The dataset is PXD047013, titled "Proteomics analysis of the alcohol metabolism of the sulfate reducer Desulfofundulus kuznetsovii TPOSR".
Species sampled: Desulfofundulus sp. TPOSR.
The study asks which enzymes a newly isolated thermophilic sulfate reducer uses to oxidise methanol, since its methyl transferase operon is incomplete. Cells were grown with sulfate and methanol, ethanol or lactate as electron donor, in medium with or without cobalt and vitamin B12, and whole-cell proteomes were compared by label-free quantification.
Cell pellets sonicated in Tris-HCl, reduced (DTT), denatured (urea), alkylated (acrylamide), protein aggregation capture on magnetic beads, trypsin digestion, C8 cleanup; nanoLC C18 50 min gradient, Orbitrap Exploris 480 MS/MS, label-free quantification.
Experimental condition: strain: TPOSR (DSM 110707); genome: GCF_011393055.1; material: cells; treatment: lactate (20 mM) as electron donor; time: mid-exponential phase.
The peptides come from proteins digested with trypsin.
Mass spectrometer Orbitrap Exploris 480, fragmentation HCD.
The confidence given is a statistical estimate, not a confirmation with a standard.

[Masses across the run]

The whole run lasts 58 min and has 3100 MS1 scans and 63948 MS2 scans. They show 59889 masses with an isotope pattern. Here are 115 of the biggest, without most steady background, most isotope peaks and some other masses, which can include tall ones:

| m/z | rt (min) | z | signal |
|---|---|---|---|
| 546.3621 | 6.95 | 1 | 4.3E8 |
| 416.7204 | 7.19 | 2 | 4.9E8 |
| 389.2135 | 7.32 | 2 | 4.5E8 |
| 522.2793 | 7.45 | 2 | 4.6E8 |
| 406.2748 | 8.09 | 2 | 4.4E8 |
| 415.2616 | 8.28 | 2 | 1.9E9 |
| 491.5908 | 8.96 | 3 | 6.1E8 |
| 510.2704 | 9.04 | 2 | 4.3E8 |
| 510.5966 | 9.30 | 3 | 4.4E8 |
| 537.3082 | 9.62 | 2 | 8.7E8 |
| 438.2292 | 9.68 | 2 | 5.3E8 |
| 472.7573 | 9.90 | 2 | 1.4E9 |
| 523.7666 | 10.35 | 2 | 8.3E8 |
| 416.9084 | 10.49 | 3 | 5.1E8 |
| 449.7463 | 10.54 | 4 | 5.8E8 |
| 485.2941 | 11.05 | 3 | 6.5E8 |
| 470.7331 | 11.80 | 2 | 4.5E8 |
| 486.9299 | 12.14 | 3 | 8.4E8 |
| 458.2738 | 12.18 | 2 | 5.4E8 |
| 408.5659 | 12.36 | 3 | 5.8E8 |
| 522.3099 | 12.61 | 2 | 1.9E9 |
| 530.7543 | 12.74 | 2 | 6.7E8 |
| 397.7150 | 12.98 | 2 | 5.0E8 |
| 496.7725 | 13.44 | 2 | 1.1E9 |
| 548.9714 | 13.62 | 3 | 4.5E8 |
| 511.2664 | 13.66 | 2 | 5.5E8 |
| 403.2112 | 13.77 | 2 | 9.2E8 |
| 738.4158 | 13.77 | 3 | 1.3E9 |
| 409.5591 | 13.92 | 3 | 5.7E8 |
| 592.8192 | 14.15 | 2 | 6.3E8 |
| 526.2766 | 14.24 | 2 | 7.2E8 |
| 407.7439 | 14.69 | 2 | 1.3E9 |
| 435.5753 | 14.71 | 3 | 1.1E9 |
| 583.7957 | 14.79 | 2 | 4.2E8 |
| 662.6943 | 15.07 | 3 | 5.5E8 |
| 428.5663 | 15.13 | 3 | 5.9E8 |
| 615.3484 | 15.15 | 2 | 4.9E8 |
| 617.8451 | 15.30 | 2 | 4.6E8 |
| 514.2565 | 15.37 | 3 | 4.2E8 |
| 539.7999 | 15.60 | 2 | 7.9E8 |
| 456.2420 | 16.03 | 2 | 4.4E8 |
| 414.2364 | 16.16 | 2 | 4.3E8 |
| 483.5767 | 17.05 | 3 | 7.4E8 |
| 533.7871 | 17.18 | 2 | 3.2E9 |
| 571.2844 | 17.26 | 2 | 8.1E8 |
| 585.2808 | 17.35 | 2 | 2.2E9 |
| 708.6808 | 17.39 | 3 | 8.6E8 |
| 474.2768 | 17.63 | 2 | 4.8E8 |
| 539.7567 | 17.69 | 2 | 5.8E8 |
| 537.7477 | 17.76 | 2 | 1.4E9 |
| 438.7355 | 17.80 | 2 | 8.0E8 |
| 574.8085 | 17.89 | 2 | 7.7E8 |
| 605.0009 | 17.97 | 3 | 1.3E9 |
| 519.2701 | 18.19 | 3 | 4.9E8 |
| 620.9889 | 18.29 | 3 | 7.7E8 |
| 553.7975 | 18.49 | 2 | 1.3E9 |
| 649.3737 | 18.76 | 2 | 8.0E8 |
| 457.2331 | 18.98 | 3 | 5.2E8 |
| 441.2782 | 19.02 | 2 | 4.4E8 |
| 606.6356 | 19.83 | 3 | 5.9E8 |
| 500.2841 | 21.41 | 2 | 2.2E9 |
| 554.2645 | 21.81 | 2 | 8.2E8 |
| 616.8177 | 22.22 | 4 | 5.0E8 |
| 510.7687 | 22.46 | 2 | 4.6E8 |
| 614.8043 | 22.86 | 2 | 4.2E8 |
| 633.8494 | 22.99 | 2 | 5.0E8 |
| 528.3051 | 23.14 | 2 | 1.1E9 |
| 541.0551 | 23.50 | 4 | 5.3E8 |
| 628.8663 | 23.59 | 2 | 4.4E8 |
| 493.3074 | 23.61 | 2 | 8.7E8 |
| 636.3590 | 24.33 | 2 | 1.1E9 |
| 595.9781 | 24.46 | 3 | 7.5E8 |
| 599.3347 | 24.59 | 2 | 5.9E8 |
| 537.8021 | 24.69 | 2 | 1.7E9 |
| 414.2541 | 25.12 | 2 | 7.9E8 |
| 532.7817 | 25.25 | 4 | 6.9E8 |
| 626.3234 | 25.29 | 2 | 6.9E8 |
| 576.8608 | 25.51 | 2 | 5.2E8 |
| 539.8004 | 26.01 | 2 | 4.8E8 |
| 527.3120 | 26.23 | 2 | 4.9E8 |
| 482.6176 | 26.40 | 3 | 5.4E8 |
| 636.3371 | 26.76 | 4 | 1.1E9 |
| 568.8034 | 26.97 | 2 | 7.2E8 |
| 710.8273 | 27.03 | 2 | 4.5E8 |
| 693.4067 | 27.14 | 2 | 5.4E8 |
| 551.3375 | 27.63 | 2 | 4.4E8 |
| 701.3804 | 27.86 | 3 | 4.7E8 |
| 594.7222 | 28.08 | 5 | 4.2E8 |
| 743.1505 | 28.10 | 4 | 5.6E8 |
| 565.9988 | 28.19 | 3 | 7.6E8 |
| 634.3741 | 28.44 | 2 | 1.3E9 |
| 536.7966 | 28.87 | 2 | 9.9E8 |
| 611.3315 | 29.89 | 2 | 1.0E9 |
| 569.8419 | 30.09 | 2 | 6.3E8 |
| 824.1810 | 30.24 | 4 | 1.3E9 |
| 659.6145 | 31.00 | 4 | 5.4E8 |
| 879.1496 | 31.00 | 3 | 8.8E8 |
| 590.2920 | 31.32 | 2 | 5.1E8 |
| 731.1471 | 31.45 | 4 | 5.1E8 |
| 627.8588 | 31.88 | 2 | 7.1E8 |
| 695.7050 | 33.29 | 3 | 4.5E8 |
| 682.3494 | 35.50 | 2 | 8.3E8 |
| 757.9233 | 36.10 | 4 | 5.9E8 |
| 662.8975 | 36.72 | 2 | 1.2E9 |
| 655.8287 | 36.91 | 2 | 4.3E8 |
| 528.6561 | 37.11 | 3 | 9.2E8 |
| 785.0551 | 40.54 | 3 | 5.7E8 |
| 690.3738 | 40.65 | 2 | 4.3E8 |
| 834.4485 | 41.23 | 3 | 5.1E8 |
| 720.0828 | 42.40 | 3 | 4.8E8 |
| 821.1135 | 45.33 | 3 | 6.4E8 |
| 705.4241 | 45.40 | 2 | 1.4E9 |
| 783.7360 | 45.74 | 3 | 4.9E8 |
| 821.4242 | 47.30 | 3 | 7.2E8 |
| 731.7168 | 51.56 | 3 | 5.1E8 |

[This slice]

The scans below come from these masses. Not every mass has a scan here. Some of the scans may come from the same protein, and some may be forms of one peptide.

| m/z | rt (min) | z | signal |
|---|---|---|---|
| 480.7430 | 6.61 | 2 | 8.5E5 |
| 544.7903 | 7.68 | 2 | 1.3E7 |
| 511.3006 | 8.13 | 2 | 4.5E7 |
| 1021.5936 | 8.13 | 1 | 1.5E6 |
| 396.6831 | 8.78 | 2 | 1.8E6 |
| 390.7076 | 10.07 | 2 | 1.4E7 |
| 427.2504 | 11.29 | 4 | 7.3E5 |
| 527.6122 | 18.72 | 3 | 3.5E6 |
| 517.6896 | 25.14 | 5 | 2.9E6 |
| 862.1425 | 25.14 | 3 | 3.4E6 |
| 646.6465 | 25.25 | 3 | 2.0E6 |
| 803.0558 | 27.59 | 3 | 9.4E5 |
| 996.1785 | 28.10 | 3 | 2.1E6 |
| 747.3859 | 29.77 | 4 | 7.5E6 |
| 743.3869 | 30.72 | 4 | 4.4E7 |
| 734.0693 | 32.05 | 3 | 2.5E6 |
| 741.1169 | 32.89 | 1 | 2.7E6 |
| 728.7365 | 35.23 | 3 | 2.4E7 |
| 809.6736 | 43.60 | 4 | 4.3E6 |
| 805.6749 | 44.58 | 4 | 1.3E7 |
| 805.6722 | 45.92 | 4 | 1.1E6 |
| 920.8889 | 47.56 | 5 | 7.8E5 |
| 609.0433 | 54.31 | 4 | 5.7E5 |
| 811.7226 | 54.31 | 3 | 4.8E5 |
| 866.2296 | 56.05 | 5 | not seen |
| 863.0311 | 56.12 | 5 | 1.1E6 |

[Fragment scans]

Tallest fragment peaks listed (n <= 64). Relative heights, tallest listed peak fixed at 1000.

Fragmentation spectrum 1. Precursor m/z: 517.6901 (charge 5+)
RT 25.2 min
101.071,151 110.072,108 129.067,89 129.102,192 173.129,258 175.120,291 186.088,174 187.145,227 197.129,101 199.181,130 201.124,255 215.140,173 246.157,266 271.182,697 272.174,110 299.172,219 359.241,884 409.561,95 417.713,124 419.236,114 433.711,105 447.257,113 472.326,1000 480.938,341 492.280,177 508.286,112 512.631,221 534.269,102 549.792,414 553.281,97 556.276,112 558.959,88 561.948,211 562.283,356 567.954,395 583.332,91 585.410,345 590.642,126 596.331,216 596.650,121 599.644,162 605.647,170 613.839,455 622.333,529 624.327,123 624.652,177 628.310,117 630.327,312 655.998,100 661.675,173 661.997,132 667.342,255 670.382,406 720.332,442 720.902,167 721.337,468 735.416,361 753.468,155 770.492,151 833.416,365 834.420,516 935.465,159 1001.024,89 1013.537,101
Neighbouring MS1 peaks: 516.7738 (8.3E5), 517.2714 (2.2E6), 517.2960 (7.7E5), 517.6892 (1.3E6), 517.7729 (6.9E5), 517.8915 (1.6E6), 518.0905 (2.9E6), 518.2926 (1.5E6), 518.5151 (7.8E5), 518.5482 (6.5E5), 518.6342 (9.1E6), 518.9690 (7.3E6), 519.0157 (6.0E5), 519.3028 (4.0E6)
Marked peaks: 101.071 -> Imm-Q, 110.072 -> Imm-H, 175.120 -> y1, 246.157 -> y2, 299.172 -> IGQ internal, 359.241 -> y3, 433.711 -> b7^2, 472.326 -> y4, 534.269 -> b14^3, 567.954 -> b15^3, 585.410 -> y5, 605.647 -> b16^3, 624.652 -> b17^3, 628.310 -> b5, 667.342 -> b18^3, 753.468 -> y7-NH3, 770.492 -> y7
Potential peptides:
1. REDLNHTGAHKINNTIGQILLAR, confident

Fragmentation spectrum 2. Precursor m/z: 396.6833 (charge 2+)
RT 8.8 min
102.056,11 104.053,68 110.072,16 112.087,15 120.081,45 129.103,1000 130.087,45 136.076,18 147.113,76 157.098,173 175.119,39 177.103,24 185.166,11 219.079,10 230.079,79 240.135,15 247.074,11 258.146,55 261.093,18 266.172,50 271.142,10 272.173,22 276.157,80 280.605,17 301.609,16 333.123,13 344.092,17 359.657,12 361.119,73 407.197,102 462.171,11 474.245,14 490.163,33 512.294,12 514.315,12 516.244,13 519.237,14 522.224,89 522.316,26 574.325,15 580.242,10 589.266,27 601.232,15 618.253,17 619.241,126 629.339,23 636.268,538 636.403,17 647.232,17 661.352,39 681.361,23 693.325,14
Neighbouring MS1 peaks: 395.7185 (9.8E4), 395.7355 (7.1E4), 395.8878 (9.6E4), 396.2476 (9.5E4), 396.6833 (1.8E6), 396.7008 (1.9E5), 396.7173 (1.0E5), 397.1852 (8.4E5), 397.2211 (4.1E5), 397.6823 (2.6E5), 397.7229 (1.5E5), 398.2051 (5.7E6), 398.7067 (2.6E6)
Marked peaks: 102.056 -> Imm-E, 104.053 -> Imm-M, 129.103 -> a2, 130.087 -> y1-NH3, 147.113 -> y1, 157.098 -> b2, 219.079 -> DM-CO internal, 230.079 -> ND internal, 247.074 -> DM internal, 258.146 -> y2-H2O, 261.093 -> ME internal, 271.142 -> b3, 276.157 -> y2, 359.657 -> y6-NH3^2, 361.119 -> NDM internal, 407.197 -> y3, 490.163 -> NDME internal, 522.224 -> y4, 618.253 -> y5-H2O, 619.241 -> y5-NH3, 636.268 -> y5
Potential peptides:
1. GVNDMEK, confident

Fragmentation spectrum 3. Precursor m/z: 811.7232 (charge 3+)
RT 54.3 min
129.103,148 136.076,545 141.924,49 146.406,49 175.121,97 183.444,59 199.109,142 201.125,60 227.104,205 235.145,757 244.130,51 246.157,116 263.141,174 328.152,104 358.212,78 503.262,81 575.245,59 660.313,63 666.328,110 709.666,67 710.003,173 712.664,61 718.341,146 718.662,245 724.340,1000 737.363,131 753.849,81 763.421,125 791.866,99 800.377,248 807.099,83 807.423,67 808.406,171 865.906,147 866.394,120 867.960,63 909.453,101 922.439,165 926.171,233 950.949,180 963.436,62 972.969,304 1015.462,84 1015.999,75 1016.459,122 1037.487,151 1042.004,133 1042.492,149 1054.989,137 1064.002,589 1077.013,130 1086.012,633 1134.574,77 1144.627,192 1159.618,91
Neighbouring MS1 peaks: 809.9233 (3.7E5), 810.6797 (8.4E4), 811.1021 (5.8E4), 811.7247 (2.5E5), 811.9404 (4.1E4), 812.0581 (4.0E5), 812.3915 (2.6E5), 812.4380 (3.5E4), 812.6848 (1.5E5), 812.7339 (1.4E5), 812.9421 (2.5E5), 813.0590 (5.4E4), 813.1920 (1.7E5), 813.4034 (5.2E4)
Marked peaks: 136.076 -> Imm-Y, 175.121 -> y1, 199.109 -> PE-CO internal, 227.104 -> PE internal, 235.145 -> a2, 244.130 -> TAA internal, 246.157 -> y2, 263.141 -> b2, 328.152 -> PET internal, 503.262 -> y4, 666.328 -> y5, 737.363 -> y6, 791.866 -> y14-NH3^2, 800.377 -> y14^2, 808.406 -> y7, 865.906 -> y15^2, 909.453 -> y8, 922.439 -> y16^2, 972.969 -> y17^2, 1037.487 -> y18^2, 1077.013 -> y19-H2O^2, 1086.012 -> y19^2, 1134.574 -> y10-NH3
Potential peptides:
1. YVPETLMPALEELTAAYQEAR, carrying a potassium ion in place of a proton (+37.956 Da) at an undetermined site, fairly confident

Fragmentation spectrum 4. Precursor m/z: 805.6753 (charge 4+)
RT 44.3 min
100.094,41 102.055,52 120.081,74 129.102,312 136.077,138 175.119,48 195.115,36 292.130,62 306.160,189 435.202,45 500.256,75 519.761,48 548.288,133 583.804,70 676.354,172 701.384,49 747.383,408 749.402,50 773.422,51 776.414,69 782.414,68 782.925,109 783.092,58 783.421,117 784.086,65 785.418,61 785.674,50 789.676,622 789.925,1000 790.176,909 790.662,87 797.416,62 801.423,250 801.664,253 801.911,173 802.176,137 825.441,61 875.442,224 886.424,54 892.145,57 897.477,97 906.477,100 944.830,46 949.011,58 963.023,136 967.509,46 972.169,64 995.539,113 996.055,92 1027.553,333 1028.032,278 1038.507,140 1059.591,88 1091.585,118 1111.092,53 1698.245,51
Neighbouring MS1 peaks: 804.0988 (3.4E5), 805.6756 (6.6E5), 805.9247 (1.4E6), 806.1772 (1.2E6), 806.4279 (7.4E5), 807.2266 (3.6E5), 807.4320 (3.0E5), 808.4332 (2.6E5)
Marked peaks: 102.055 -> Imm-E, 136.077 -> Imm-Y, 175.119 -> y1, 306.160 -> y2, 435.202 -> y3, 500.256 -> b8^2, 519.761 -> y8^2, 548.288 -> y4, 583.804 -> y9^2, 747.383 -> y6, 782.414 -> b19^3, 789.676 -> precursor-CH4SO^4, 789.925 -> precursor-CH4SO^4 isotope, 790.176 -> precursor-CH4SO^4 2nd isotope, 801.423 -> precursor-NH3^4, 875.442 -> y7, 897.477 -> b15-H2O^2, 906.477 -> b15^2, 963.023 -> b16^2, 967.509 -> y15^2, 972.169 -> b24^3, 1038.507 -> y8, 1091.585 -> b18^2, 1111.092 -> y18^2
Potential peptides:
1. M(ox)NLRPEEISSIIRQQIEKYQAQIEMR, confident

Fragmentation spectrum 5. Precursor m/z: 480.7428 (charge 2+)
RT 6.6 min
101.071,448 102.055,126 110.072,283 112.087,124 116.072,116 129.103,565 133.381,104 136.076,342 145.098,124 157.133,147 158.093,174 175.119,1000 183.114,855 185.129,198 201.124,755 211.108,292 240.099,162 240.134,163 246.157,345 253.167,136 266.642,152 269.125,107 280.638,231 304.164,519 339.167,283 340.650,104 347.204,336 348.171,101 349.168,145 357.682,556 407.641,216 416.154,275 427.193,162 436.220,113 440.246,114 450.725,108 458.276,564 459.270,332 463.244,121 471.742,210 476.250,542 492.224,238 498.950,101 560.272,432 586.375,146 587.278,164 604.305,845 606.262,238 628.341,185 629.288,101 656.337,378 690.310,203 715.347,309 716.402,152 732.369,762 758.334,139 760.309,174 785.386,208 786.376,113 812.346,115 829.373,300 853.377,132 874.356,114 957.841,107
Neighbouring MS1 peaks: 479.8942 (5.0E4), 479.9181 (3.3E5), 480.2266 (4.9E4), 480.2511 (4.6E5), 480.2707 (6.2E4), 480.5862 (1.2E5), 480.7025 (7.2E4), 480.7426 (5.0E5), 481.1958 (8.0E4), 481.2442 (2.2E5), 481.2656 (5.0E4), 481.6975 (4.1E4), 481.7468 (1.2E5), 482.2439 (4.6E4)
Marked peaks: 101.071 -> Imm-Q, 102.055 -> a1, 112.087 -> Imm-R-NH3, 158.093 -> y1-NH3, 175.119 -> y1, 201.124 -> a2, 211.108 -> b2-H2O, 246.157 -> y2, 339.167 -> b3-H2O, 347.204 -> y3, 357.682 -> y6-H2O^2, 471.742 -> precursor-H2O^2, 476.250 -> y4, 587.278 -> y5-NH3, 604.305 -> y5, 715.347 -> y6-NH3, 732.369 -> y6
Potential peptides:
1. EVQQETAR, confident

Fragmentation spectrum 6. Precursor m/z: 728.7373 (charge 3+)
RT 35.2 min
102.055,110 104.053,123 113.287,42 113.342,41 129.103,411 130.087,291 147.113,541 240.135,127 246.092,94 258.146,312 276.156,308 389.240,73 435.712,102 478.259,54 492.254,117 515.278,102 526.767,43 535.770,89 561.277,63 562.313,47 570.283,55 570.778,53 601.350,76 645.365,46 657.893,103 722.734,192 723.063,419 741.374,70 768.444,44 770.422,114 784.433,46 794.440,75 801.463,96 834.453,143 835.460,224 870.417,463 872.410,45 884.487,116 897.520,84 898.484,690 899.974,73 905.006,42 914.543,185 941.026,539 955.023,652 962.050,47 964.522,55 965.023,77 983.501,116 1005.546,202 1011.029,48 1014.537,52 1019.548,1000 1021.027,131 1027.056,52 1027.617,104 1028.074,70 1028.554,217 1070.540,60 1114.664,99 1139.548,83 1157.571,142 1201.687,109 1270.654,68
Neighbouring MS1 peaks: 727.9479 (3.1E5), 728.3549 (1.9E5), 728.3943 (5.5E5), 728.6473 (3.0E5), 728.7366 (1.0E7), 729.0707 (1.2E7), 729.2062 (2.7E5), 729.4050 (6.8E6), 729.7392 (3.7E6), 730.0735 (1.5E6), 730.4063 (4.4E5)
Marked peaks: 102.055 -> Imm-E, 104.053 -> Imm-M, 129.103 -> y1-H2O, 130.087 -> y1-NH3, 147.113 -> y1, 246.092 -> b2, 258.146 -> b4^2, 276.156 -> y2, 389.240 -> y3, 435.712 -> b7^2, 492.254 -> b8^2, 515.278 -> b4, 526.767 -> b9-H2O^2, 535.770 -> b9^2, 570.283 -> b10-H2O^2, 570.778 -> b10-NH3^2, 601.350 -> y10^2, 645.365 -> y5, 657.893 -> y11^2, 722.734 -> precursor-H2O^3, 723.063 -> precursor-NH3^3, 741.374 -> b6, 770.422 -> b13^2, 784.433 -> y6-NH3, 801.463 -> y6, 834.453 -> b14^2, 835.460 -> y14^2, 870.417 -> b7, 897.520 -> y7-NH3, 898.484 -> b15^2, 905.006 -> y15-NH3^2, 914.543 -> y7, 955.023 -> b16^2, 983.501 -> b8, 1011.029 -> b17-NH3^2, 1019.548 -> b17^2, 1070.540 -> b9, 1114.664 -> y9, 1139.548 -> b10-H2O, 1157.571 -> b10, 1201.687 -> y10, 1270.654 -> b11
Potential peptides:
1. MNLRPEEISSIIRQQIEK, confident

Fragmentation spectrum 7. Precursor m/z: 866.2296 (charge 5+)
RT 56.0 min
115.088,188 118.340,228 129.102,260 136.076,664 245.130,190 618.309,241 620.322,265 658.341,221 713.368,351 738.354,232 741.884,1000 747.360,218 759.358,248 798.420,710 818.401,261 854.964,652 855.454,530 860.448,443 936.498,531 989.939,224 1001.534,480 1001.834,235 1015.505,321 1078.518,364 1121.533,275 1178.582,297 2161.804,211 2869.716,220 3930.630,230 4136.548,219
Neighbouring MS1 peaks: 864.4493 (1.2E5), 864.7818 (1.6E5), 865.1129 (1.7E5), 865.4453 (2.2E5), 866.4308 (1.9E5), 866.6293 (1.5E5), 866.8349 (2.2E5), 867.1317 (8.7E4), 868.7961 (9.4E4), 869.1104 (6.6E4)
Marked peaks: 136.076 -> Imm-Y, 620.322 -> y11^2, 713.368 -> y13^2, 741.884 -> y14^2, 798.420 -> y15^2, 854.964 -> y16^2, 860.448 -> y7-NH3, 936.498 -> y17^2
Potential peptides:
1. TLKDAMNEAMRDWVTNVDTTYYLIGSVAGPHPYPVM(ox)VR, tentative

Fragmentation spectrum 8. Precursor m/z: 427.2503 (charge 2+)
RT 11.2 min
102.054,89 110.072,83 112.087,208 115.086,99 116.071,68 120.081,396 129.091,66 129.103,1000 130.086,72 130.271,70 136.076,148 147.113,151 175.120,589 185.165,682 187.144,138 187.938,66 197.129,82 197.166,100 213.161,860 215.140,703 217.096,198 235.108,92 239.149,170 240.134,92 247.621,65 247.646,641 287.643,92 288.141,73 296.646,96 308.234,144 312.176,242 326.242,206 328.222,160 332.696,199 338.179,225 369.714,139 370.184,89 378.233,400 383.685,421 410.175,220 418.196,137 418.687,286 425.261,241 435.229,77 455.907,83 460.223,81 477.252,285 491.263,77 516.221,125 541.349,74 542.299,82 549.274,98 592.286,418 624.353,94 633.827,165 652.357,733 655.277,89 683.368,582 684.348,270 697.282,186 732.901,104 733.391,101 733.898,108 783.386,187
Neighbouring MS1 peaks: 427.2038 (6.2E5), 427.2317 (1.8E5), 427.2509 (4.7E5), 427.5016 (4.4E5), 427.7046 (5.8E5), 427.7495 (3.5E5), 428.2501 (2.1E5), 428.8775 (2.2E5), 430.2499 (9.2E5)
Marked peaks: nothing assigned
Potential peptides: no confident match

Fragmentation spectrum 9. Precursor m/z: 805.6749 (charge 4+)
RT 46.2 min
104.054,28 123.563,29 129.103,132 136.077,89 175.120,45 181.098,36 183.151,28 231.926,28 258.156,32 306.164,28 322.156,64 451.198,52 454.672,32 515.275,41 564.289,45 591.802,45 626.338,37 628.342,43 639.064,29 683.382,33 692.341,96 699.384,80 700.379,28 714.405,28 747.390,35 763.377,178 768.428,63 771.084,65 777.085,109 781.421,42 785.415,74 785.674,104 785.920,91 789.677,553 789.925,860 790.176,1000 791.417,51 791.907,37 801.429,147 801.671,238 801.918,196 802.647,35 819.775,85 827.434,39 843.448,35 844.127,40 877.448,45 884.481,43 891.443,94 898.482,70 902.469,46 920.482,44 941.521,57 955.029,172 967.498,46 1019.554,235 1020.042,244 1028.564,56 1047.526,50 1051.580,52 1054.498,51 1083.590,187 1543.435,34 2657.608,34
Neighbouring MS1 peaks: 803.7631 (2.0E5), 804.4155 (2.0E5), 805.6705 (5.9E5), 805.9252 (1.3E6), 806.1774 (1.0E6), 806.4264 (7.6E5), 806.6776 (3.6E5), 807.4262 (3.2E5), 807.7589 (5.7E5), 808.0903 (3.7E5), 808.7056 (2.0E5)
Against scan 6, the neutral mass is about 1035.48 Da heavier. Recurring here: scan 6's b4, b15^2, b16^2 and b17^2.
Marked peaks: 104.054 -> Imm-M, 136.077 -> Imm-Y, 175.120 -> y1, 258.156 -> y2-CH4SO, 322.156 -> y2, 451.198 -> y3, 515.275 -> b4, 564.289 -> y4, 591.802 -> y9^2, 628.342 -> y5-CH4SO, 692.341 -> y5, 699.384 -> y6-CH4SO, 763.377 -> y6, 777.085 -> b19^3, 789.677 -> precursor-CH4SO^4, 789.925 -> precursor-CH4SO^4 isotope, 790.176 -> precursor-CH4SO^4 2nd isotope, 801.429 -> precursor-NH3^4, 819.775 -> b20^3, 827.434 -> y7-CH4SO, 843.448 -> b21^3, 891.443 -> y7, 898.482 -> b15^2, 902.469 -> y22^3, 955.029 -> b16^2, 1019.554 -> b17^2, 1054.498 -> y8, 1083.590 -> b18^2
Potential peptides:
1. MNLRPEEISSIIRQQIEKYQAQIEM(ox)R, fairly confident

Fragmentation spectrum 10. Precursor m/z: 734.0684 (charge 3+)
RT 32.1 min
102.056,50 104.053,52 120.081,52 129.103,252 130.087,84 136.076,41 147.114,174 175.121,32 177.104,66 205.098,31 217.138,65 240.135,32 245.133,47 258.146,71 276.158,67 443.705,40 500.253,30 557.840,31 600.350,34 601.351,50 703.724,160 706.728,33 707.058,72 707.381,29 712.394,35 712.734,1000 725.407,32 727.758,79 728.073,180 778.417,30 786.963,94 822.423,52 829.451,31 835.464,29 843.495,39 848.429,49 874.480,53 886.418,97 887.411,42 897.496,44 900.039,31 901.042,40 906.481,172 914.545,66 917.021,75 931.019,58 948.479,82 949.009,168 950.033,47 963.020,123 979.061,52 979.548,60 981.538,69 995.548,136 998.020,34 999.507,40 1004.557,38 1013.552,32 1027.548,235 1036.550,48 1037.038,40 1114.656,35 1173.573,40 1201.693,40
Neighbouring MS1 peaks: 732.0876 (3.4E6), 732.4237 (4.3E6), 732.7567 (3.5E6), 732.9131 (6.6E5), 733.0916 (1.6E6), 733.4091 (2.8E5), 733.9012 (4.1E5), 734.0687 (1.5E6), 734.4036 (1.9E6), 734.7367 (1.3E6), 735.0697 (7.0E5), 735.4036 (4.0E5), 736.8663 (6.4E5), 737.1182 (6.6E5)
Relative to scan 6, this peptide measures about 15.99 Da heavier. Recurring here: scan 6's y1, y2, y7, y9, y10, y10^2 and y14^2. Shifted by that mass, divided by the ion's charge: that scan's b7 to 886.418, b7^2 to 443.705, b8 to 999.507, b8^2 to 500.253, b10 to 1173.573.
Marked peaks: 102.056 -> Imm-E, 104.053 -> Imm-M, 129.103 -> y1-H2O, 130.087 -> y1-NH3, 147.114 -> y1, 258.146 -> y2-H2O, 276.158 -> y2, 443.705 -> b7^2, 500.253 -> b8^2, 557.840 -> y9^2, 601.351 -> y10^2, 712.734 -> precursor-CH4SO^3, 728.073 -> precursor-H2O^3, 778.417 -> b13^2, 835.464 -> y14^2, 886.418 -> b7, 906.481 -> b15^2, 914.545 -> y7, 963.020 -> b16^2, 999.507 -> b8, 1027.548 -> b17^2, 1114.656 -> y9, 1173.573 -> b10, 1201.693 -> y10
Potential peptides:
1. M(ox)NLRPEEISSIIRQQIEK, confident

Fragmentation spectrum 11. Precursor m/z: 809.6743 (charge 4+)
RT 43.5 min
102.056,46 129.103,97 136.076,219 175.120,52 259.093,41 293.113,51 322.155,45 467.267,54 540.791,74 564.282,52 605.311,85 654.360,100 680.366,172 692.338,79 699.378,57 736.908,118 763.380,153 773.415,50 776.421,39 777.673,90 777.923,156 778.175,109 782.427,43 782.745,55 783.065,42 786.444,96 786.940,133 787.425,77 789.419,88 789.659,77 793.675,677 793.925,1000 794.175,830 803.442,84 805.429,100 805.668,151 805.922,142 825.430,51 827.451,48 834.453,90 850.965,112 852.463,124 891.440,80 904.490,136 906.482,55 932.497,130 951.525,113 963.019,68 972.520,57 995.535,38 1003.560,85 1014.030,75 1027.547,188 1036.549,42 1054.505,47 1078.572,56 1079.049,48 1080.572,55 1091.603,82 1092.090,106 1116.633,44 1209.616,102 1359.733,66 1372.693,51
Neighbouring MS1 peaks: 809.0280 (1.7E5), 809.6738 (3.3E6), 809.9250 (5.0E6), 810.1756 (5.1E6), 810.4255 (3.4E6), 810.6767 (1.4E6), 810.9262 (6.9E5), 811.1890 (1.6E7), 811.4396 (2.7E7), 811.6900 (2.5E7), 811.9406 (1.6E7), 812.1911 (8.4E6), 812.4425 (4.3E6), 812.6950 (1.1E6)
Compared with scan 4, the neutral mass is about 16.00 Da heavier. Recurring here: scan 4's b15^2, b16^2, b18^2, b19^3 and y1. Shifted by that mass: scan 4's y2 to 322.155, y4 to 564.282, y6 to 763.380, y7 to 891.440, y8 to 1054.505.
Marked peaks: 102.056 -> Imm-E, 136.076 -> Imm-Y, 175.120 -> y1, 322.155 -> y2, 564.282 -> y4, 692.338 -> y5, 699.378 -> y6-CH4SO, 763.380 -> y6, 782.427 -> b19^3, 793.675 -> precursor-CH4SO^4, 793.925 -> precursor-CH4SO^4 isotope, 794.175 -> precursor-CH4SO^4 2nd isotope, 891.440 -> y7, 906.482 -> b15^2, 963.019 -> b16^2, 1027.547 -> b17^2, 1054.505 -> y8, 1091.603 -> b18^2
Potential peptides:
1. M(ox)NLRPEEISSIIRQQIEKYQAQIEM(ox)R, fairly confident

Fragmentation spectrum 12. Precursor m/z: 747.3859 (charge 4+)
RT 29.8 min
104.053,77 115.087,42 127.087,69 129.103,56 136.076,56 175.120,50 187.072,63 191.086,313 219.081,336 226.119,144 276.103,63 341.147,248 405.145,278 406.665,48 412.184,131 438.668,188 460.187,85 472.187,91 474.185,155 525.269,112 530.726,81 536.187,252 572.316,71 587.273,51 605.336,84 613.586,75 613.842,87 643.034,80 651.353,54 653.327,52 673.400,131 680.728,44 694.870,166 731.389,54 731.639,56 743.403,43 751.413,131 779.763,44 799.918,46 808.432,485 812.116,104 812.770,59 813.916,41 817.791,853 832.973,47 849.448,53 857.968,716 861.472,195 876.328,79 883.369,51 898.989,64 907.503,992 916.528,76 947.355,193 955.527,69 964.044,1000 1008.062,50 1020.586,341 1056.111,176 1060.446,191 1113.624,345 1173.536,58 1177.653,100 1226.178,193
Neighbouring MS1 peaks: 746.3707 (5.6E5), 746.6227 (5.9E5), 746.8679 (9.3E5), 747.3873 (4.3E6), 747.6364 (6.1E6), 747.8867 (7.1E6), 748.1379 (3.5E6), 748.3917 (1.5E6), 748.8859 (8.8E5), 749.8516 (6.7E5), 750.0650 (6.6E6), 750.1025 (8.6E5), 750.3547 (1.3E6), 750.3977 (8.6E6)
Marked peaks: 104.053 -> Imm-M, 175.120 -> y1, 187.072 -> GE internal, 191.086 -> a2, 219.081 -> b2, 226.119 -> PQ internal, 276.103 -> b3, 341.147 -> b4-CH4SO, 405.145 -> b4, 412.184 -> PQDA internal, 472.187 -> b5-CH4SO, 525.269 -> PQDAI internal, 536.187 -> b5, 572.316 -> y16^3, 605.336 -> y17^3, 613.842 -> y11-H2O^2, 643.034 -> y18^3, 651.353 -> y12^2, 673.400 -> y6, 680.728 -> y19^3, 694.870 -> y13^2, 731.389 -> precursor-CH4SO^4, 731.639 -> precursor-CH4SO^4 isotope, 751.413 -> y14^2, 799.918 -> y15-NH3^2, 808.432 -> y15^2, 817.791 -> y23^3, 849.448 -> y16-NH3^2, 857.968 -> y16^2, 861.472 -> y24^3, 876.328 -> b8, 883.369 -> b9-CH4SO, 898.989 -> y17-NH3^2, 907.503 -> y17^2, 916.528 -> y8, 955.527 -> y18-NH3^2, 964.044 -> y18^2, 1020.586 -> y19^2, 1056.111 -> y20^2, 1060.446 -> b10, 1113.624 -> y21^2, 1173.536 -> b11, 1177.653 -> y22^2, 1226.178 -> y23^2
Potential peptides:
1. M(ox)AGEMPQDAIIVVNLSGRGDKDVQTVAR, confident

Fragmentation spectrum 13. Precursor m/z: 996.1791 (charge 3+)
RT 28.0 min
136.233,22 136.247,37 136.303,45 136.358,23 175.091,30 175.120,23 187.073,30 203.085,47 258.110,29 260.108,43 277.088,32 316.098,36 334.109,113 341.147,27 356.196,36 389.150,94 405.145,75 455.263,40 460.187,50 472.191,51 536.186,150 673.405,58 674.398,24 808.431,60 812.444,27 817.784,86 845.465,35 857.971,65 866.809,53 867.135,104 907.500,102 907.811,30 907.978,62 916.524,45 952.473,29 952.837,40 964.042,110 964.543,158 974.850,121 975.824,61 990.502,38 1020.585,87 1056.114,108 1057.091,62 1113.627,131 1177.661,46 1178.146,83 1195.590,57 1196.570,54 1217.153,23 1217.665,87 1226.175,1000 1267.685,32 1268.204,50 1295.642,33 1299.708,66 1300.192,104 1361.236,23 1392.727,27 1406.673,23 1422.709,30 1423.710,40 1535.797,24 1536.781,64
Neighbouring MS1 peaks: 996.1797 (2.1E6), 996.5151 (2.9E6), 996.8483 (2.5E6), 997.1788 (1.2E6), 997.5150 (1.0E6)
The same neutral mass as scan 12, in a different charge state, but 2 min earlier. A modification may sit on another residue here, which would move the fragments between the two sites. Shared peaks include scan 12's y16^2, y17^2, y18^2, y19^2, y20^2, y21^2, y22^2 and y23^2.
Marked peaks: 175.091 -> a2, 175.120 -> y1, 187.073 -> GE internal, 203.085 -> b2, 258.110 -> AGE internal, 260.108 -> b3, 277.088 -> EM(ox) internal, 316.098 -> GEM(ox)-H2O internal, 334.109 -> GEM(ox) internal, 341.147 -> PQD internal, 389.150 -> b4, 405.145 -> AGEM(ox) internal, 472.191 -> b5-CH4SO, 536.186 -> b5, 673.405 -> y6, 808.431 -> y15^2, 857.971 -> y16^2, 907.500 -> y17^2, 916.524 -> y8, 964.042 -> y18^2, 964.543 -> y18^2 isotope, 974.850 -> precursor-CH4SO^3, 990.502 -> precursor-NH3^3, 1020.585 -> y19^2, 1056.114 -> y20^2, 1113.627 -> y21^2, 1177.661 -> y22^2, 1217.153 -> y23-H2O^2, 1217.665 -> y23-NH3^2, 1226.175 -> y23^2, 1299.708 -> y24^2, 1392.727 -> y26^2
Potential peptides:
1. MAGEM(ox)PQDAIIVVNLSGRGDKDVQTVAR, confident

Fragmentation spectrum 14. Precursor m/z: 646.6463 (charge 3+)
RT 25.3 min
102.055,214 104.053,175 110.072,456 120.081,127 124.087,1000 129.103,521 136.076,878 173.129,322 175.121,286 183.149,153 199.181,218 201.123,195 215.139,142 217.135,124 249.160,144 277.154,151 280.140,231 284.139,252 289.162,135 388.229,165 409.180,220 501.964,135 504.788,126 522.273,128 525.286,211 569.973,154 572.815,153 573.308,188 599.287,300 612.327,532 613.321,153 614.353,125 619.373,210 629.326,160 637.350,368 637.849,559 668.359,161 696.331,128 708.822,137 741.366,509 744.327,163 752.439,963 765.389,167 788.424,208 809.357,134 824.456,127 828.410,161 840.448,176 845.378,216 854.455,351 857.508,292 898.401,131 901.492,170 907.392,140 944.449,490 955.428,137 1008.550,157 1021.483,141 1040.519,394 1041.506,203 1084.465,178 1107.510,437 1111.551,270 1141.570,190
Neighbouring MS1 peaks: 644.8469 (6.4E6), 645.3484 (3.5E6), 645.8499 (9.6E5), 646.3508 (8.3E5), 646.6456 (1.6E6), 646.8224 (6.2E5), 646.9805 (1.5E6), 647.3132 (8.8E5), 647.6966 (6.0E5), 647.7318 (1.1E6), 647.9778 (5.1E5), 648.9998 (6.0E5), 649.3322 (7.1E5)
Marked peaks: 102.055 -> Imm-E, 104.053 -> Imm-M, 110.072 -> Imm-H, 175.121 -> y1, 280.140 -> b3, 289.162 -> y2, 388.229 -> y3, 409.180 -> b4, 522.273 -> b5, 525.286 -> y4, 599.287 -> b12^2, 612.327 -> y5, 696.331 -> b7, 708.822 -> y13^2, 741.366 -> y6, 809.357 -> b8-H2O, 854.455 -> y7, 898.401 -> b9, 955.428 -> b10, 1040.519 -> y9, 1084.465 -> b11, 1111.551 -> y10
Potential peptides:
1. AAHELSSMAGELESHVNR, confident

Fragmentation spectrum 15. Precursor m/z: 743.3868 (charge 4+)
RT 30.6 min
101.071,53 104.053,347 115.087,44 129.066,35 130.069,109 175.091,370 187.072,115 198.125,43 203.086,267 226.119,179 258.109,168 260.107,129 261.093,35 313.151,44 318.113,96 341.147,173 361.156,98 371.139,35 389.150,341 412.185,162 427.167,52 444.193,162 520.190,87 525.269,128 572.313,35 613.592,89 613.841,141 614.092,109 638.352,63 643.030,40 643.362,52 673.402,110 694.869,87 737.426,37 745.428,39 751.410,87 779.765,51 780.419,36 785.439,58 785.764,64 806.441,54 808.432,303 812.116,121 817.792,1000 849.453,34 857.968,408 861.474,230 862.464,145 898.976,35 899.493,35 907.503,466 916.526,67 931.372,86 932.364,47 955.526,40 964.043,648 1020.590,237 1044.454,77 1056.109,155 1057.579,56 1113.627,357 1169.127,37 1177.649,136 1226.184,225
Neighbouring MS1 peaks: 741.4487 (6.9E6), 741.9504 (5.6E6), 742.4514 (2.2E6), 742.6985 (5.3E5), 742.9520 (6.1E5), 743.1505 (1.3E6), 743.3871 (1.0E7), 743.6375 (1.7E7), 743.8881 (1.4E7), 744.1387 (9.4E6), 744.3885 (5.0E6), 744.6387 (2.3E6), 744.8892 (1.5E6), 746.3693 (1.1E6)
Compared with scan 12, this peptide measures about 16.00 Da lighter. The peaks in common include that scan's y18^3, y19^2, y20^2, y21^2, y22^2, y23^2, y23^3 and y24^3. Moved by the same mass: that scan's b2 to 203.086, b3 to 260.107, b4 to 389.150, b5 to 520.190, b10 to 1044.454.
Marked peaks: 101.071 -> Imm-Q, 104.053 -> Imm-M, 129.066 -> AG internal, 175.091 -> a2, 187.072 -> GE internal, 198.125 -> PQ-CO internal, 203.086 -> b2, 226.119 -> PQ internal, 258.109 -> AGE internal, 260.107 -> b3, 261.093 -> EM internal, 318.113 -> GEM internal, 341.147 -> PQD internal, 361.156 -> a4, 371.139 -> b4-H2O, 389.150 -> b4, 412.185 -> PQDA internal, 520.190 -> b5, 525.269 -> PQDAI internal, 572.313 -> y16^3, 613.841 -> y11-H2O^2, 638.352 -> PQDAII internal, 643.030 -> y18^3, 643.362 -> y18^3 isotope, 673.402 -> y6, 694.869 -> y13^2, 751.410 -> y14^2, 785.439 -> y22^3, 808.432 -> y15^2, 817.792 -> y23^3, 849.453 -> y16-NH3^2, 857.968 -> y16^2, 861.474 -> y24^3, 899.493 -> y8-NH3, 907.503 -> y17^2, 916.526 -> y8, 931.372 -> b9, 955.526 -> y18-NH3^2, 964.043 -> y18^2, 1020.590 -> y19^2, 1044.454 -> b10, 1056.109 -> y20^2, 1113.627 -> y21^2, 1169.127 -> y22-NH3^2, 1177.649 -> y22^2, 1226.184 -> y23^2
Potential peptides:
1. MAGEMPQDAIIVVNLSGRGDKDVQTVAR, confident

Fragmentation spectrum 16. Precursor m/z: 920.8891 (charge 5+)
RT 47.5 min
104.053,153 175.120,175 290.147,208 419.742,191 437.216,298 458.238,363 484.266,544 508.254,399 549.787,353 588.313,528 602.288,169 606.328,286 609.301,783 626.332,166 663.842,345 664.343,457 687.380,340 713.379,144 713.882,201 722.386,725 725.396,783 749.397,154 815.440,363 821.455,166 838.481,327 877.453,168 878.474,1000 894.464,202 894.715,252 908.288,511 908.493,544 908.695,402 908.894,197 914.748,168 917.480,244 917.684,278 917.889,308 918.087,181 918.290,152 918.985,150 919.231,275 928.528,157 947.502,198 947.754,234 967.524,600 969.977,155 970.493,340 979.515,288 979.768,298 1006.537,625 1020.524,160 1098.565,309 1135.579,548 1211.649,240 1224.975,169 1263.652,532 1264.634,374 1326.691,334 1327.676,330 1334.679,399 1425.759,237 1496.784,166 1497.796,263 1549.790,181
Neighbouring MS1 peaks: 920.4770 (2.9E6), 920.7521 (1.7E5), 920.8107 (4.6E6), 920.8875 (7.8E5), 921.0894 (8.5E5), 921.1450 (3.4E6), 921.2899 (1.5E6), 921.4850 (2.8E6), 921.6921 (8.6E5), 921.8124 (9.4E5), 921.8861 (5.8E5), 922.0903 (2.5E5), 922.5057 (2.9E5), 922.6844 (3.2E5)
Marked peaks: 104.053 -> Imm-M, 175.120 -> y1, 588.313 -> y6, 687.380 -> y7, 815.440 -> y8, 917.480 -> precursor-NH3^5, 917.684 -> precursor-NH3^5 isotope, 917.889 -> precursor-NH3^5 2nd isotope, 918.087 -> precursor-NH3^5 3rd isotope, 928.528 -> y9, 1224.975 -> b31^3
Potential peptides:
1. M(ox)NLRPEEISSIIRQQIEKYQAQIEMRDVGTVIQVGDGIAR, tentative
2. MNLRPEEISSIIRQQIEKYQAQIEM(ox)RDVGTVIQVGDGIAR, doubtful
Too few site-determining ions to place the modification firmly.
Probably mixed in: RSVDPAVLEMIDVAQEQGVITAFDR, 3+, precursor 920.48. Ions: 290.147 -> y2, 437.216 -> y3, 458.238 -> b4, 508.254 -> y4, 609.301 -> y5, 626.332 -> b6, 722.386 -> y6, 725.396 -> b7, 821.455 -> y7, 838.481 -> b8, 878.474 -> y8, 967.524 -> b9, 1006.537 -> y9, 1098.565 -> b10, 1135.579 -> y10, 1211.649 -> b11, 1334.679 -> y12, 1496.784 -> b14

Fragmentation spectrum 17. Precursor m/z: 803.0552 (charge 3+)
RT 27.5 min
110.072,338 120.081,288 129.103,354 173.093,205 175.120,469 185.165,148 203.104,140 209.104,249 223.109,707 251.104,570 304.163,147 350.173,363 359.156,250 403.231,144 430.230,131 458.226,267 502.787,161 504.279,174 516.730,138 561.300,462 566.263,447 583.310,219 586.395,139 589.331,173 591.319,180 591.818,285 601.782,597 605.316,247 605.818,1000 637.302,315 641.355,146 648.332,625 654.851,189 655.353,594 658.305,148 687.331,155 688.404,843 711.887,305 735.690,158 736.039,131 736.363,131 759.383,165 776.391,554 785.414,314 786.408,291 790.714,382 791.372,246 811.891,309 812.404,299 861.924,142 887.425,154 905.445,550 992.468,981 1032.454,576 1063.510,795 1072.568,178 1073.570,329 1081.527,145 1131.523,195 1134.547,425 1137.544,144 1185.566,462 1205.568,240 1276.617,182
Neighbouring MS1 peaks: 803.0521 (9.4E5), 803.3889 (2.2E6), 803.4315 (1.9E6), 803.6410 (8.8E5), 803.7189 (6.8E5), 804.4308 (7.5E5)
Marked peaks: 173.093 -> b2, 175.120 -> y1, 304.163 -> y2, 359.156 -> b4, 403.231 -> y3, 430.230 -> a5, 458.226 -> b5, 504.279 -> y4, 561.300 -> y5, 648.332 -> y6, 687.331 -> b8, 776.391 -> y7, 887.425 -> y8-H2O, 905.445 -> y8, 992.468 -> y9, 1032.454 -> b11, 1063.510 -> y10, 1131.523 -> b12, 1134.547 -> y11, 1205.568 -> y12, 1276.617 -> y13
Potential peptides:
1. ATGEVSAASQ(deam)EVAAAASEQSGTVER, fairly confident

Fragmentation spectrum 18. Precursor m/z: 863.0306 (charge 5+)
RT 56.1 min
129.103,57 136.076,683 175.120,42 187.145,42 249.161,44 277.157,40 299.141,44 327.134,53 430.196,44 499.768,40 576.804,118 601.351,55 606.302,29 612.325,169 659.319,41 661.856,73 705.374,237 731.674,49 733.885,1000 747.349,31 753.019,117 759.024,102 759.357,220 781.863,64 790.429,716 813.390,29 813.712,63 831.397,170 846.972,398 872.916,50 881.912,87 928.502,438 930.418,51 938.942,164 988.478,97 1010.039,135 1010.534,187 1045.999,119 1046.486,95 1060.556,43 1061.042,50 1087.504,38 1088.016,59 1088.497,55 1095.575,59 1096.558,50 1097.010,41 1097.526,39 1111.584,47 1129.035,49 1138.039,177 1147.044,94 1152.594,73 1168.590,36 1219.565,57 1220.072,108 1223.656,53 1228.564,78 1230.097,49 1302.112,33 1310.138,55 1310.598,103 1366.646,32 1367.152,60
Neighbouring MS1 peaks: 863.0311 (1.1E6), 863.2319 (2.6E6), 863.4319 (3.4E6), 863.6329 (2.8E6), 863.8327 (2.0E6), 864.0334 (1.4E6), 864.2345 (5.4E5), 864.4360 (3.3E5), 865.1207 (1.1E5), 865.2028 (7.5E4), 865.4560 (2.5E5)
Marked peaks: 136.076 -> Imm-Y, 175.120 -> y1, 187.145 -> a2, 249.161 -> YL-CO internal, 277.157 -> YL internal, 299.141 -> YY-CO internal, 327.134 -> YY internal, 430.196 -> TNVD internal, 499.768 -> y8^2, 576.804 -> y10^2, 601.351 -> y5, 612.325 -> y11^2, 659.319 -> b17^3, 661.856 -> y12^2, 705.374 -> y13^2, 733.885 -> y14^2, 781.863 -> b13^2, 790.429 -> y15^2, 831.397 -> b14^2, 846.972 -> y16^2, 872.916 -> b15-H2O^2, 881.912 -> b15^2, 928.502 -> y17^2, 930.418 -> b16-NH3^2, 938.942 -> b16^2, 988.478 -> b17^2, 1010.039 -> y18^2, 1010.534 -> y18^2 isotope, 1045.999 -> b18^2, 1060.556 -> y19^2, 1087.504 -> b10-H2O, 1095.575 -> y9, 1138.039 -> b20-H2O^2, 1147.044 -> b20^2, 1152.594 -> y10, 1168.590 -> y21^2, 1219.565 -> b21-H2O^2, 1220.072 -> b21-NH3^2, 1223.656 -> y11, 1228.564 -> b21^2, 1366.646 -> b23^2, 1367.152 -> b23^2 isotope
Potential peptides:
1. TLKDAMNEAMRDWVTNVDTTYYLIGSVAGPHPYPVMVR, confident

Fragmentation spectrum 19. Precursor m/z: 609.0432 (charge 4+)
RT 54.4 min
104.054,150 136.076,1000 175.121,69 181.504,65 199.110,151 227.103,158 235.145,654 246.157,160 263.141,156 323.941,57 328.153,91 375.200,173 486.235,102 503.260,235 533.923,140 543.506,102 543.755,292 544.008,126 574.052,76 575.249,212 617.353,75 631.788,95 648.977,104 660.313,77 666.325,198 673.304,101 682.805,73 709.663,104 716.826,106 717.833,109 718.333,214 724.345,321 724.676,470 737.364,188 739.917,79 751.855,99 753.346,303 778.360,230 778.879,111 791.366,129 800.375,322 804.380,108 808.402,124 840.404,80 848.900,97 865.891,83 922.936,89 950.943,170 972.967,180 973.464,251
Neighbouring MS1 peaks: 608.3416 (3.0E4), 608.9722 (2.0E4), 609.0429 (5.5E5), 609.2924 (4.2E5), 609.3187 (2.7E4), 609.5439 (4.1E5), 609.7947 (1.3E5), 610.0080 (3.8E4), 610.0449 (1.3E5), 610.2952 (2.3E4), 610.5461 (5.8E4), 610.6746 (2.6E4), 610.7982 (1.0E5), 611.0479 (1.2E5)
Same neutral mass as scan 3, at another charge and at about the same time. Shared peaks include that scan's y2, y4, y5, y6, y7, y14^2, y15^2 and y17^2.
Marked peaks: 104.054 -> Imm-M, 136.076 -> Imm-Y, 175.121 -> y1, 199.110 -> PE-CO internal, 227.103 -> PE internal, 235.145 -> a2, 246.157 -> y2, 263.141 -> b2, 328.153 -> PET internal, 375.200 -> y3, 486.235 -> y4-NH3, 503.260 -> y4, 666.325 -> y5, 737.364 -> y6, 751.855 -> y13^2, 791.366 -> y7-NH3, 800.375 -> y14^2, 808.402 -> y7, 865.891 -> y15^2, 972.967 -> y17^2, 973.464 -> y17^2 isotope
Potential peptides:
1. YVPETLMPALEELTAAYQEAR, carrying a potassium ion in place of a proton (+37.956 Da) at an undetermined site, fairly confident

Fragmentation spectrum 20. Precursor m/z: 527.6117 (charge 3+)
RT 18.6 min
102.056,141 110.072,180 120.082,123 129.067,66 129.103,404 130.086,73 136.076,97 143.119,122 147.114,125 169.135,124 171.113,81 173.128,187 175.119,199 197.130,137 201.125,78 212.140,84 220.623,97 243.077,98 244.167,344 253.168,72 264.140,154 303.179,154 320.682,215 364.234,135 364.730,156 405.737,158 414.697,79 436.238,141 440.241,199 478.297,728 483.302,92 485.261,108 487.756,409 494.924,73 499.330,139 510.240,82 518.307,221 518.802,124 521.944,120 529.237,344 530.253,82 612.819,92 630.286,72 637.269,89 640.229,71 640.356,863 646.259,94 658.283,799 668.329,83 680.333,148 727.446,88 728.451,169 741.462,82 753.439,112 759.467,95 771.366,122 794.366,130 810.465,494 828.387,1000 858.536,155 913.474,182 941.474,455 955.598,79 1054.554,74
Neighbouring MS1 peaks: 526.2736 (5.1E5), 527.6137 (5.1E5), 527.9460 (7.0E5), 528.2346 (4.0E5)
Marked peaks: nothing assigned
Potential peptides: unidentified

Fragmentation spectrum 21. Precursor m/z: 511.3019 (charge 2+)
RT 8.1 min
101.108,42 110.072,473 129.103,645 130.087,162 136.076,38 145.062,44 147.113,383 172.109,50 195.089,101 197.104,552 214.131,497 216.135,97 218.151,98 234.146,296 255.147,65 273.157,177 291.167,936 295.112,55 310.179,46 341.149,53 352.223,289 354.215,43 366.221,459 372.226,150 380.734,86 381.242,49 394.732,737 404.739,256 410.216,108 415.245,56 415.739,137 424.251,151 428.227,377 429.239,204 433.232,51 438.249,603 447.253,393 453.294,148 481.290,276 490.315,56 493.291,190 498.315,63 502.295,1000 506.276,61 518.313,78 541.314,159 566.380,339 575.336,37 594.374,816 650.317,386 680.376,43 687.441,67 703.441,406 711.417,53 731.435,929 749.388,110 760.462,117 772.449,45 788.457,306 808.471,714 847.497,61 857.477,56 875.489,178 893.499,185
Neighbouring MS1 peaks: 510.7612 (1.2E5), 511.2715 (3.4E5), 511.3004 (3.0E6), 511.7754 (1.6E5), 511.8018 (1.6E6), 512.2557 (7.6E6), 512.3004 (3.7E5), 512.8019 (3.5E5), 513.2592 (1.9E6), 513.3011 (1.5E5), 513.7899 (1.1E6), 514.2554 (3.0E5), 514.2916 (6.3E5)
Marked peaks: 101.108 -> Imm-K, 110.072 -> Imm-H, 129.103 -> y1-H2O, 130.087 -> y1-NH3, 145.062 -> GS internal, 147.113 -> y1, 195.089 -> HG internal, 197.104 -> b2-NH3, 214.131 -> b2, 216.135 -> y2-H2O, 234.146 -> y2, 273.157 -> y3-H2O, 291.167 -> y3, 366.221 -> b7^2, 394.732 -> b8^2, 404.739 -> y8^2, 410.216 -> y4-H2O, 428.227 -> y4, 429.239 -> b9-H2O^2, 438.249 -> b9^2, 453.294 -> a5, 481.290 -> b5, 502.295 -> precursor-H2O^2, 518.313 -> PGILH internal, 541.314 -> y5, 566.380 -> a6, 575.336 -> PGILHG internal, 594.374 -> b6, 703.441 -> a7, 711.417 -> y7, 731.435 -> b7, 760.462 -> a8, 788.457 -> b8, 808.471 -> y8, 847.497 -> a9, 857.477 -> b9-H2O, 875.489 -> b9
Potential peptides:
1. GRPGILHGSK, confident

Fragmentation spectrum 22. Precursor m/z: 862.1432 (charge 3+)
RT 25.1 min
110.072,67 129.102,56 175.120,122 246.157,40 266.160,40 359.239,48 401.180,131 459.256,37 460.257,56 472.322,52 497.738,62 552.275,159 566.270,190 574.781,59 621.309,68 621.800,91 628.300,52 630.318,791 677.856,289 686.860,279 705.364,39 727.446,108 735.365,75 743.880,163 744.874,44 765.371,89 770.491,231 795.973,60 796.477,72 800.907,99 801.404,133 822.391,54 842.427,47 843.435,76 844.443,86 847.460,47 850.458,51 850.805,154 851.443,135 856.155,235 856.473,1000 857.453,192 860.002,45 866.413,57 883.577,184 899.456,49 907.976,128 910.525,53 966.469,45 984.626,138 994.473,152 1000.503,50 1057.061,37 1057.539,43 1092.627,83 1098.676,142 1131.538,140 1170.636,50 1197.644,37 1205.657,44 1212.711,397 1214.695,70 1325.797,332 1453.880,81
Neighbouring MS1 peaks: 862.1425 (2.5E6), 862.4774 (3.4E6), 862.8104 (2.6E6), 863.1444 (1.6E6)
The same neutral mass as scan 1, in a different charge state and at about the same time. The peaks in common include that scan's b5, y1, y2, y3, y4 and y7.
Marked peaks: 110.072 -> Imm-H, 175.120 -> y1, 246.157 -> y2, 359.239 -> y3, 401.180 -> b3, 472.322 -> y4, 497.738 -> b9^2, 566.270 -> b10^2, 621.309 -> b11-H2O^2, 621.800 -> b11-NH3^2, 628.300 -> b5, 630.318 -> b11^2, 677.856 -> b12-H2O^2, 686.860 -> b12^2, 727.446 -> y13^2, 735.365 -> b13-NH3^2, 743.880 -> b13^2, 765.371 -> b6, 770.491 -> y7, 795.973 -> y14^2, 796.477 -> y14^2 isotope, 800.907 -> b14^2, 801.404 -> b14^2 isotope, 842.427 -> b15-H2O^2, 856.473 -> precursor-NH3^3, 860.002 -> y16^2, 866.413 -> b7, 883.577 -> y8, 899.456 -> b16-NH3^2, 907.976 -> b16^2, 910.525 -> y17^2, 984.626 -> y9, 994.473 -> b9, 1000.503 -> b18^2, 1057.061 -> b19^2, 1092.627 -> y20^2, 1098.676 -> y10, 1131.538 -> b10, 1205.657 -> b22^2, 1212.711 -> y11, 1325.797 -> y12, 1453.880 -> y13
Potential peptides:
1. REDLNHTGAHKINNTIGQILLAR, confident

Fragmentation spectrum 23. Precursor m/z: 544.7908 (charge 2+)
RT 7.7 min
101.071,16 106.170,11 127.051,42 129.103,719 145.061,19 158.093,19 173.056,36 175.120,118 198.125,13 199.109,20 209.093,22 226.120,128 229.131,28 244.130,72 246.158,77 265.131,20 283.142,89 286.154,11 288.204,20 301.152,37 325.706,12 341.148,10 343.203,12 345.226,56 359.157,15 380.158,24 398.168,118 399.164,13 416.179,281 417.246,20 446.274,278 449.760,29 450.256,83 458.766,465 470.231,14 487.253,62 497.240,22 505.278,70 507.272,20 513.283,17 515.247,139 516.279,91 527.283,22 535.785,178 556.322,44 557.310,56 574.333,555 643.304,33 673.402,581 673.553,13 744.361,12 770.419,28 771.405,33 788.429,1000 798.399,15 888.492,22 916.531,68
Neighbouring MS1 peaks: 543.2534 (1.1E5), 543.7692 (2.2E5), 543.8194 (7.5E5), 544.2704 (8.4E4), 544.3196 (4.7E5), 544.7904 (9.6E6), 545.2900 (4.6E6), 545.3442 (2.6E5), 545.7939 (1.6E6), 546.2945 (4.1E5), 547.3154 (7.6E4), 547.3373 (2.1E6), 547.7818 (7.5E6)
Against scan 12, this peptide measures about 1897.95 Da lighter. Recurring here: that scan's y1, y6 and y8.
Marked peaks: 101.071 -> Imm-Q, 145.061 -> a2, 158.093 -> y1-NH3, 173.056 -> b2, 175.120 -> y1, 229.131 -> y2-NH3, 244.130 -> DK internal, 246.158 -> y2, 283.142 -> b3-H2O, 301.152 -> b3, 345.226 -> y3, 359.157 -> DKD internal, 398.168 -> b4-H2O, 416.179 -> b4, 446.274 -> y4, 449.760 -> y8-H2O^2, 450.256 -> y8-NH3^2, 458.766 -> y8^2, 487.253 -> a5, 497.240 -> b5-H2O, 507.272 -> y9-H2O^2, 515.247 -> b5, 516.279 -> y9^2, 535.785 -> precursor-H2O^2, 556.322 -> y5-H2O, 557.310 -> y5-NH3, 574.333 -> y5, 643.304 -> b6, 673.402 -> y6, 744.361 -> b7, 770.419 -> y7-H2O, 771.405 -> y7-NH3, 788.429 -> y7, 916.531 -> y8
Potential peptides:
1. GDKDVQTVAR, confident

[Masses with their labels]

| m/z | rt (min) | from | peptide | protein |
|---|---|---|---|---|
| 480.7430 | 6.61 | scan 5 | EVQQETAR | Methyl-accepting chemotaxis protein (A0A1M6AH07) |
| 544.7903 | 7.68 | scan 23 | GDKDVQTVAR | trpB |
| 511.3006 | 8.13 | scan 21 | GRPGILHGSK | trpB |
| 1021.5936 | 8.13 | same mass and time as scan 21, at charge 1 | GRPGILHGSK | trpB |
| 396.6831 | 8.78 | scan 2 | GVNDMEK | Methyl-accepting chemotaxis protein (A0A1M6AH07) |
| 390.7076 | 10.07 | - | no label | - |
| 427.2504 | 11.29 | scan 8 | no label | - |
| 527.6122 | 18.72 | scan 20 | no label | - |
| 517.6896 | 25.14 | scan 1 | REDLNHTGAHKINNTIGQILLAR | trpB |
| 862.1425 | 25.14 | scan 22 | REDLNHTGAHKINNTIGQILLAR | trpB |
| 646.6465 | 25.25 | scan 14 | AAHELSSMAGELESHVNR | Methyl-accepting chemotaxis protein (A0A1M6AH07) |
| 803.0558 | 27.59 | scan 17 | ATGEVSAASQ(deam)EVAAAASEQSGTVER | Methyl-accepting chemotaxis protein (A0A1M6AH07) |
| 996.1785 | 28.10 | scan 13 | MAGEM(ox)PQDAIIVVNLSGRGDKDVQTVAR | trpB |
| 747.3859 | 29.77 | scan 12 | M(ox)AGEMPQDAIIVVNLSGRGDKDVQTVAR | trpB |
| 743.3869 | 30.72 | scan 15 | MAGEMPQDAIIVVNLSGRGDKDVQTVAR | trpB |
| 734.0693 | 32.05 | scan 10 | M(ox)NLRPEEISSIIRQQIEK | atpA |
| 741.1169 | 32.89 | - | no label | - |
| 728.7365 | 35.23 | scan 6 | MNLRPEEISSIIRQQIEK | atpA |
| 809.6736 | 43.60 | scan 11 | M(ox)NLRPEEISSIIRQQIEKYQAQIEM(ox)R | atpA |
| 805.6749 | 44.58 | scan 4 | M(ox)NLRPEEISSIIRQQIEKYQAQIEMR | atpA |
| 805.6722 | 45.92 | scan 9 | MNLRPEEISSIIRQQIEKYQAQIEM(ox)R | atpA |
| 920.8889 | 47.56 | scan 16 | M(ox)NLRPEEISSIIRQQIEKYQAQIEMRDVGTVIQVGDGIAR (uncertain) | atpA, if the peptide is right |
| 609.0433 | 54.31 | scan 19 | YVPETLMPALEELTAAYQEAR plus a potassium ion in place of a proton (+37.956 Da), site not determined | trpB |
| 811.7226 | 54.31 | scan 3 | YVPETLMPALEELTAAYQEAR, carrying a potassium ion in place of a proton (+37.956 Da) at an undetermined site | trpB |
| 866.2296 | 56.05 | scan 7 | TLKDAMNEAMRDWVTNVDTTYYLIGSVAGPHPYPVM(ox)VR (uncertain) | trpB, if the peptide is right |
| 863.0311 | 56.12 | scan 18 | TLKDAMNEAMRDWVTNVDTTYYLIGSVAGPHPYPVMVR | trpB |

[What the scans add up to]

- Scans 1, 3, 12, 13, 15, 18, 19, 21, 22 and 23: 6 peptides of Tryptophan synthase beta chain (trpB, A0A1M6HGP1, Desulfofundulus thermosubterraneus). These scans cover residues 17-37, 79-101, 167-204, 276-285 and 363-390 of its 396 residues. Scan 7 may belong here too.
- Scans 2, 5, 14 and 17: 4 peptides of Methyl-accepting chemotaxis protein (SAMN02745219_00141, A0A1M6AH07, Desulfofundulus thermosubterraneus). These scans cover residues 525-539, 578-602 and 606-623 of its 627 residues.
- Scans 4, 6, 9, 10 and 11: 2 peptides of ATP synthase subunit alpha (atpA, A0A6N7IV09, Desulfofundulus thermobenzoicus). These scans cover residues 1-26 of its 511 residues. Scan 16 may belong here too.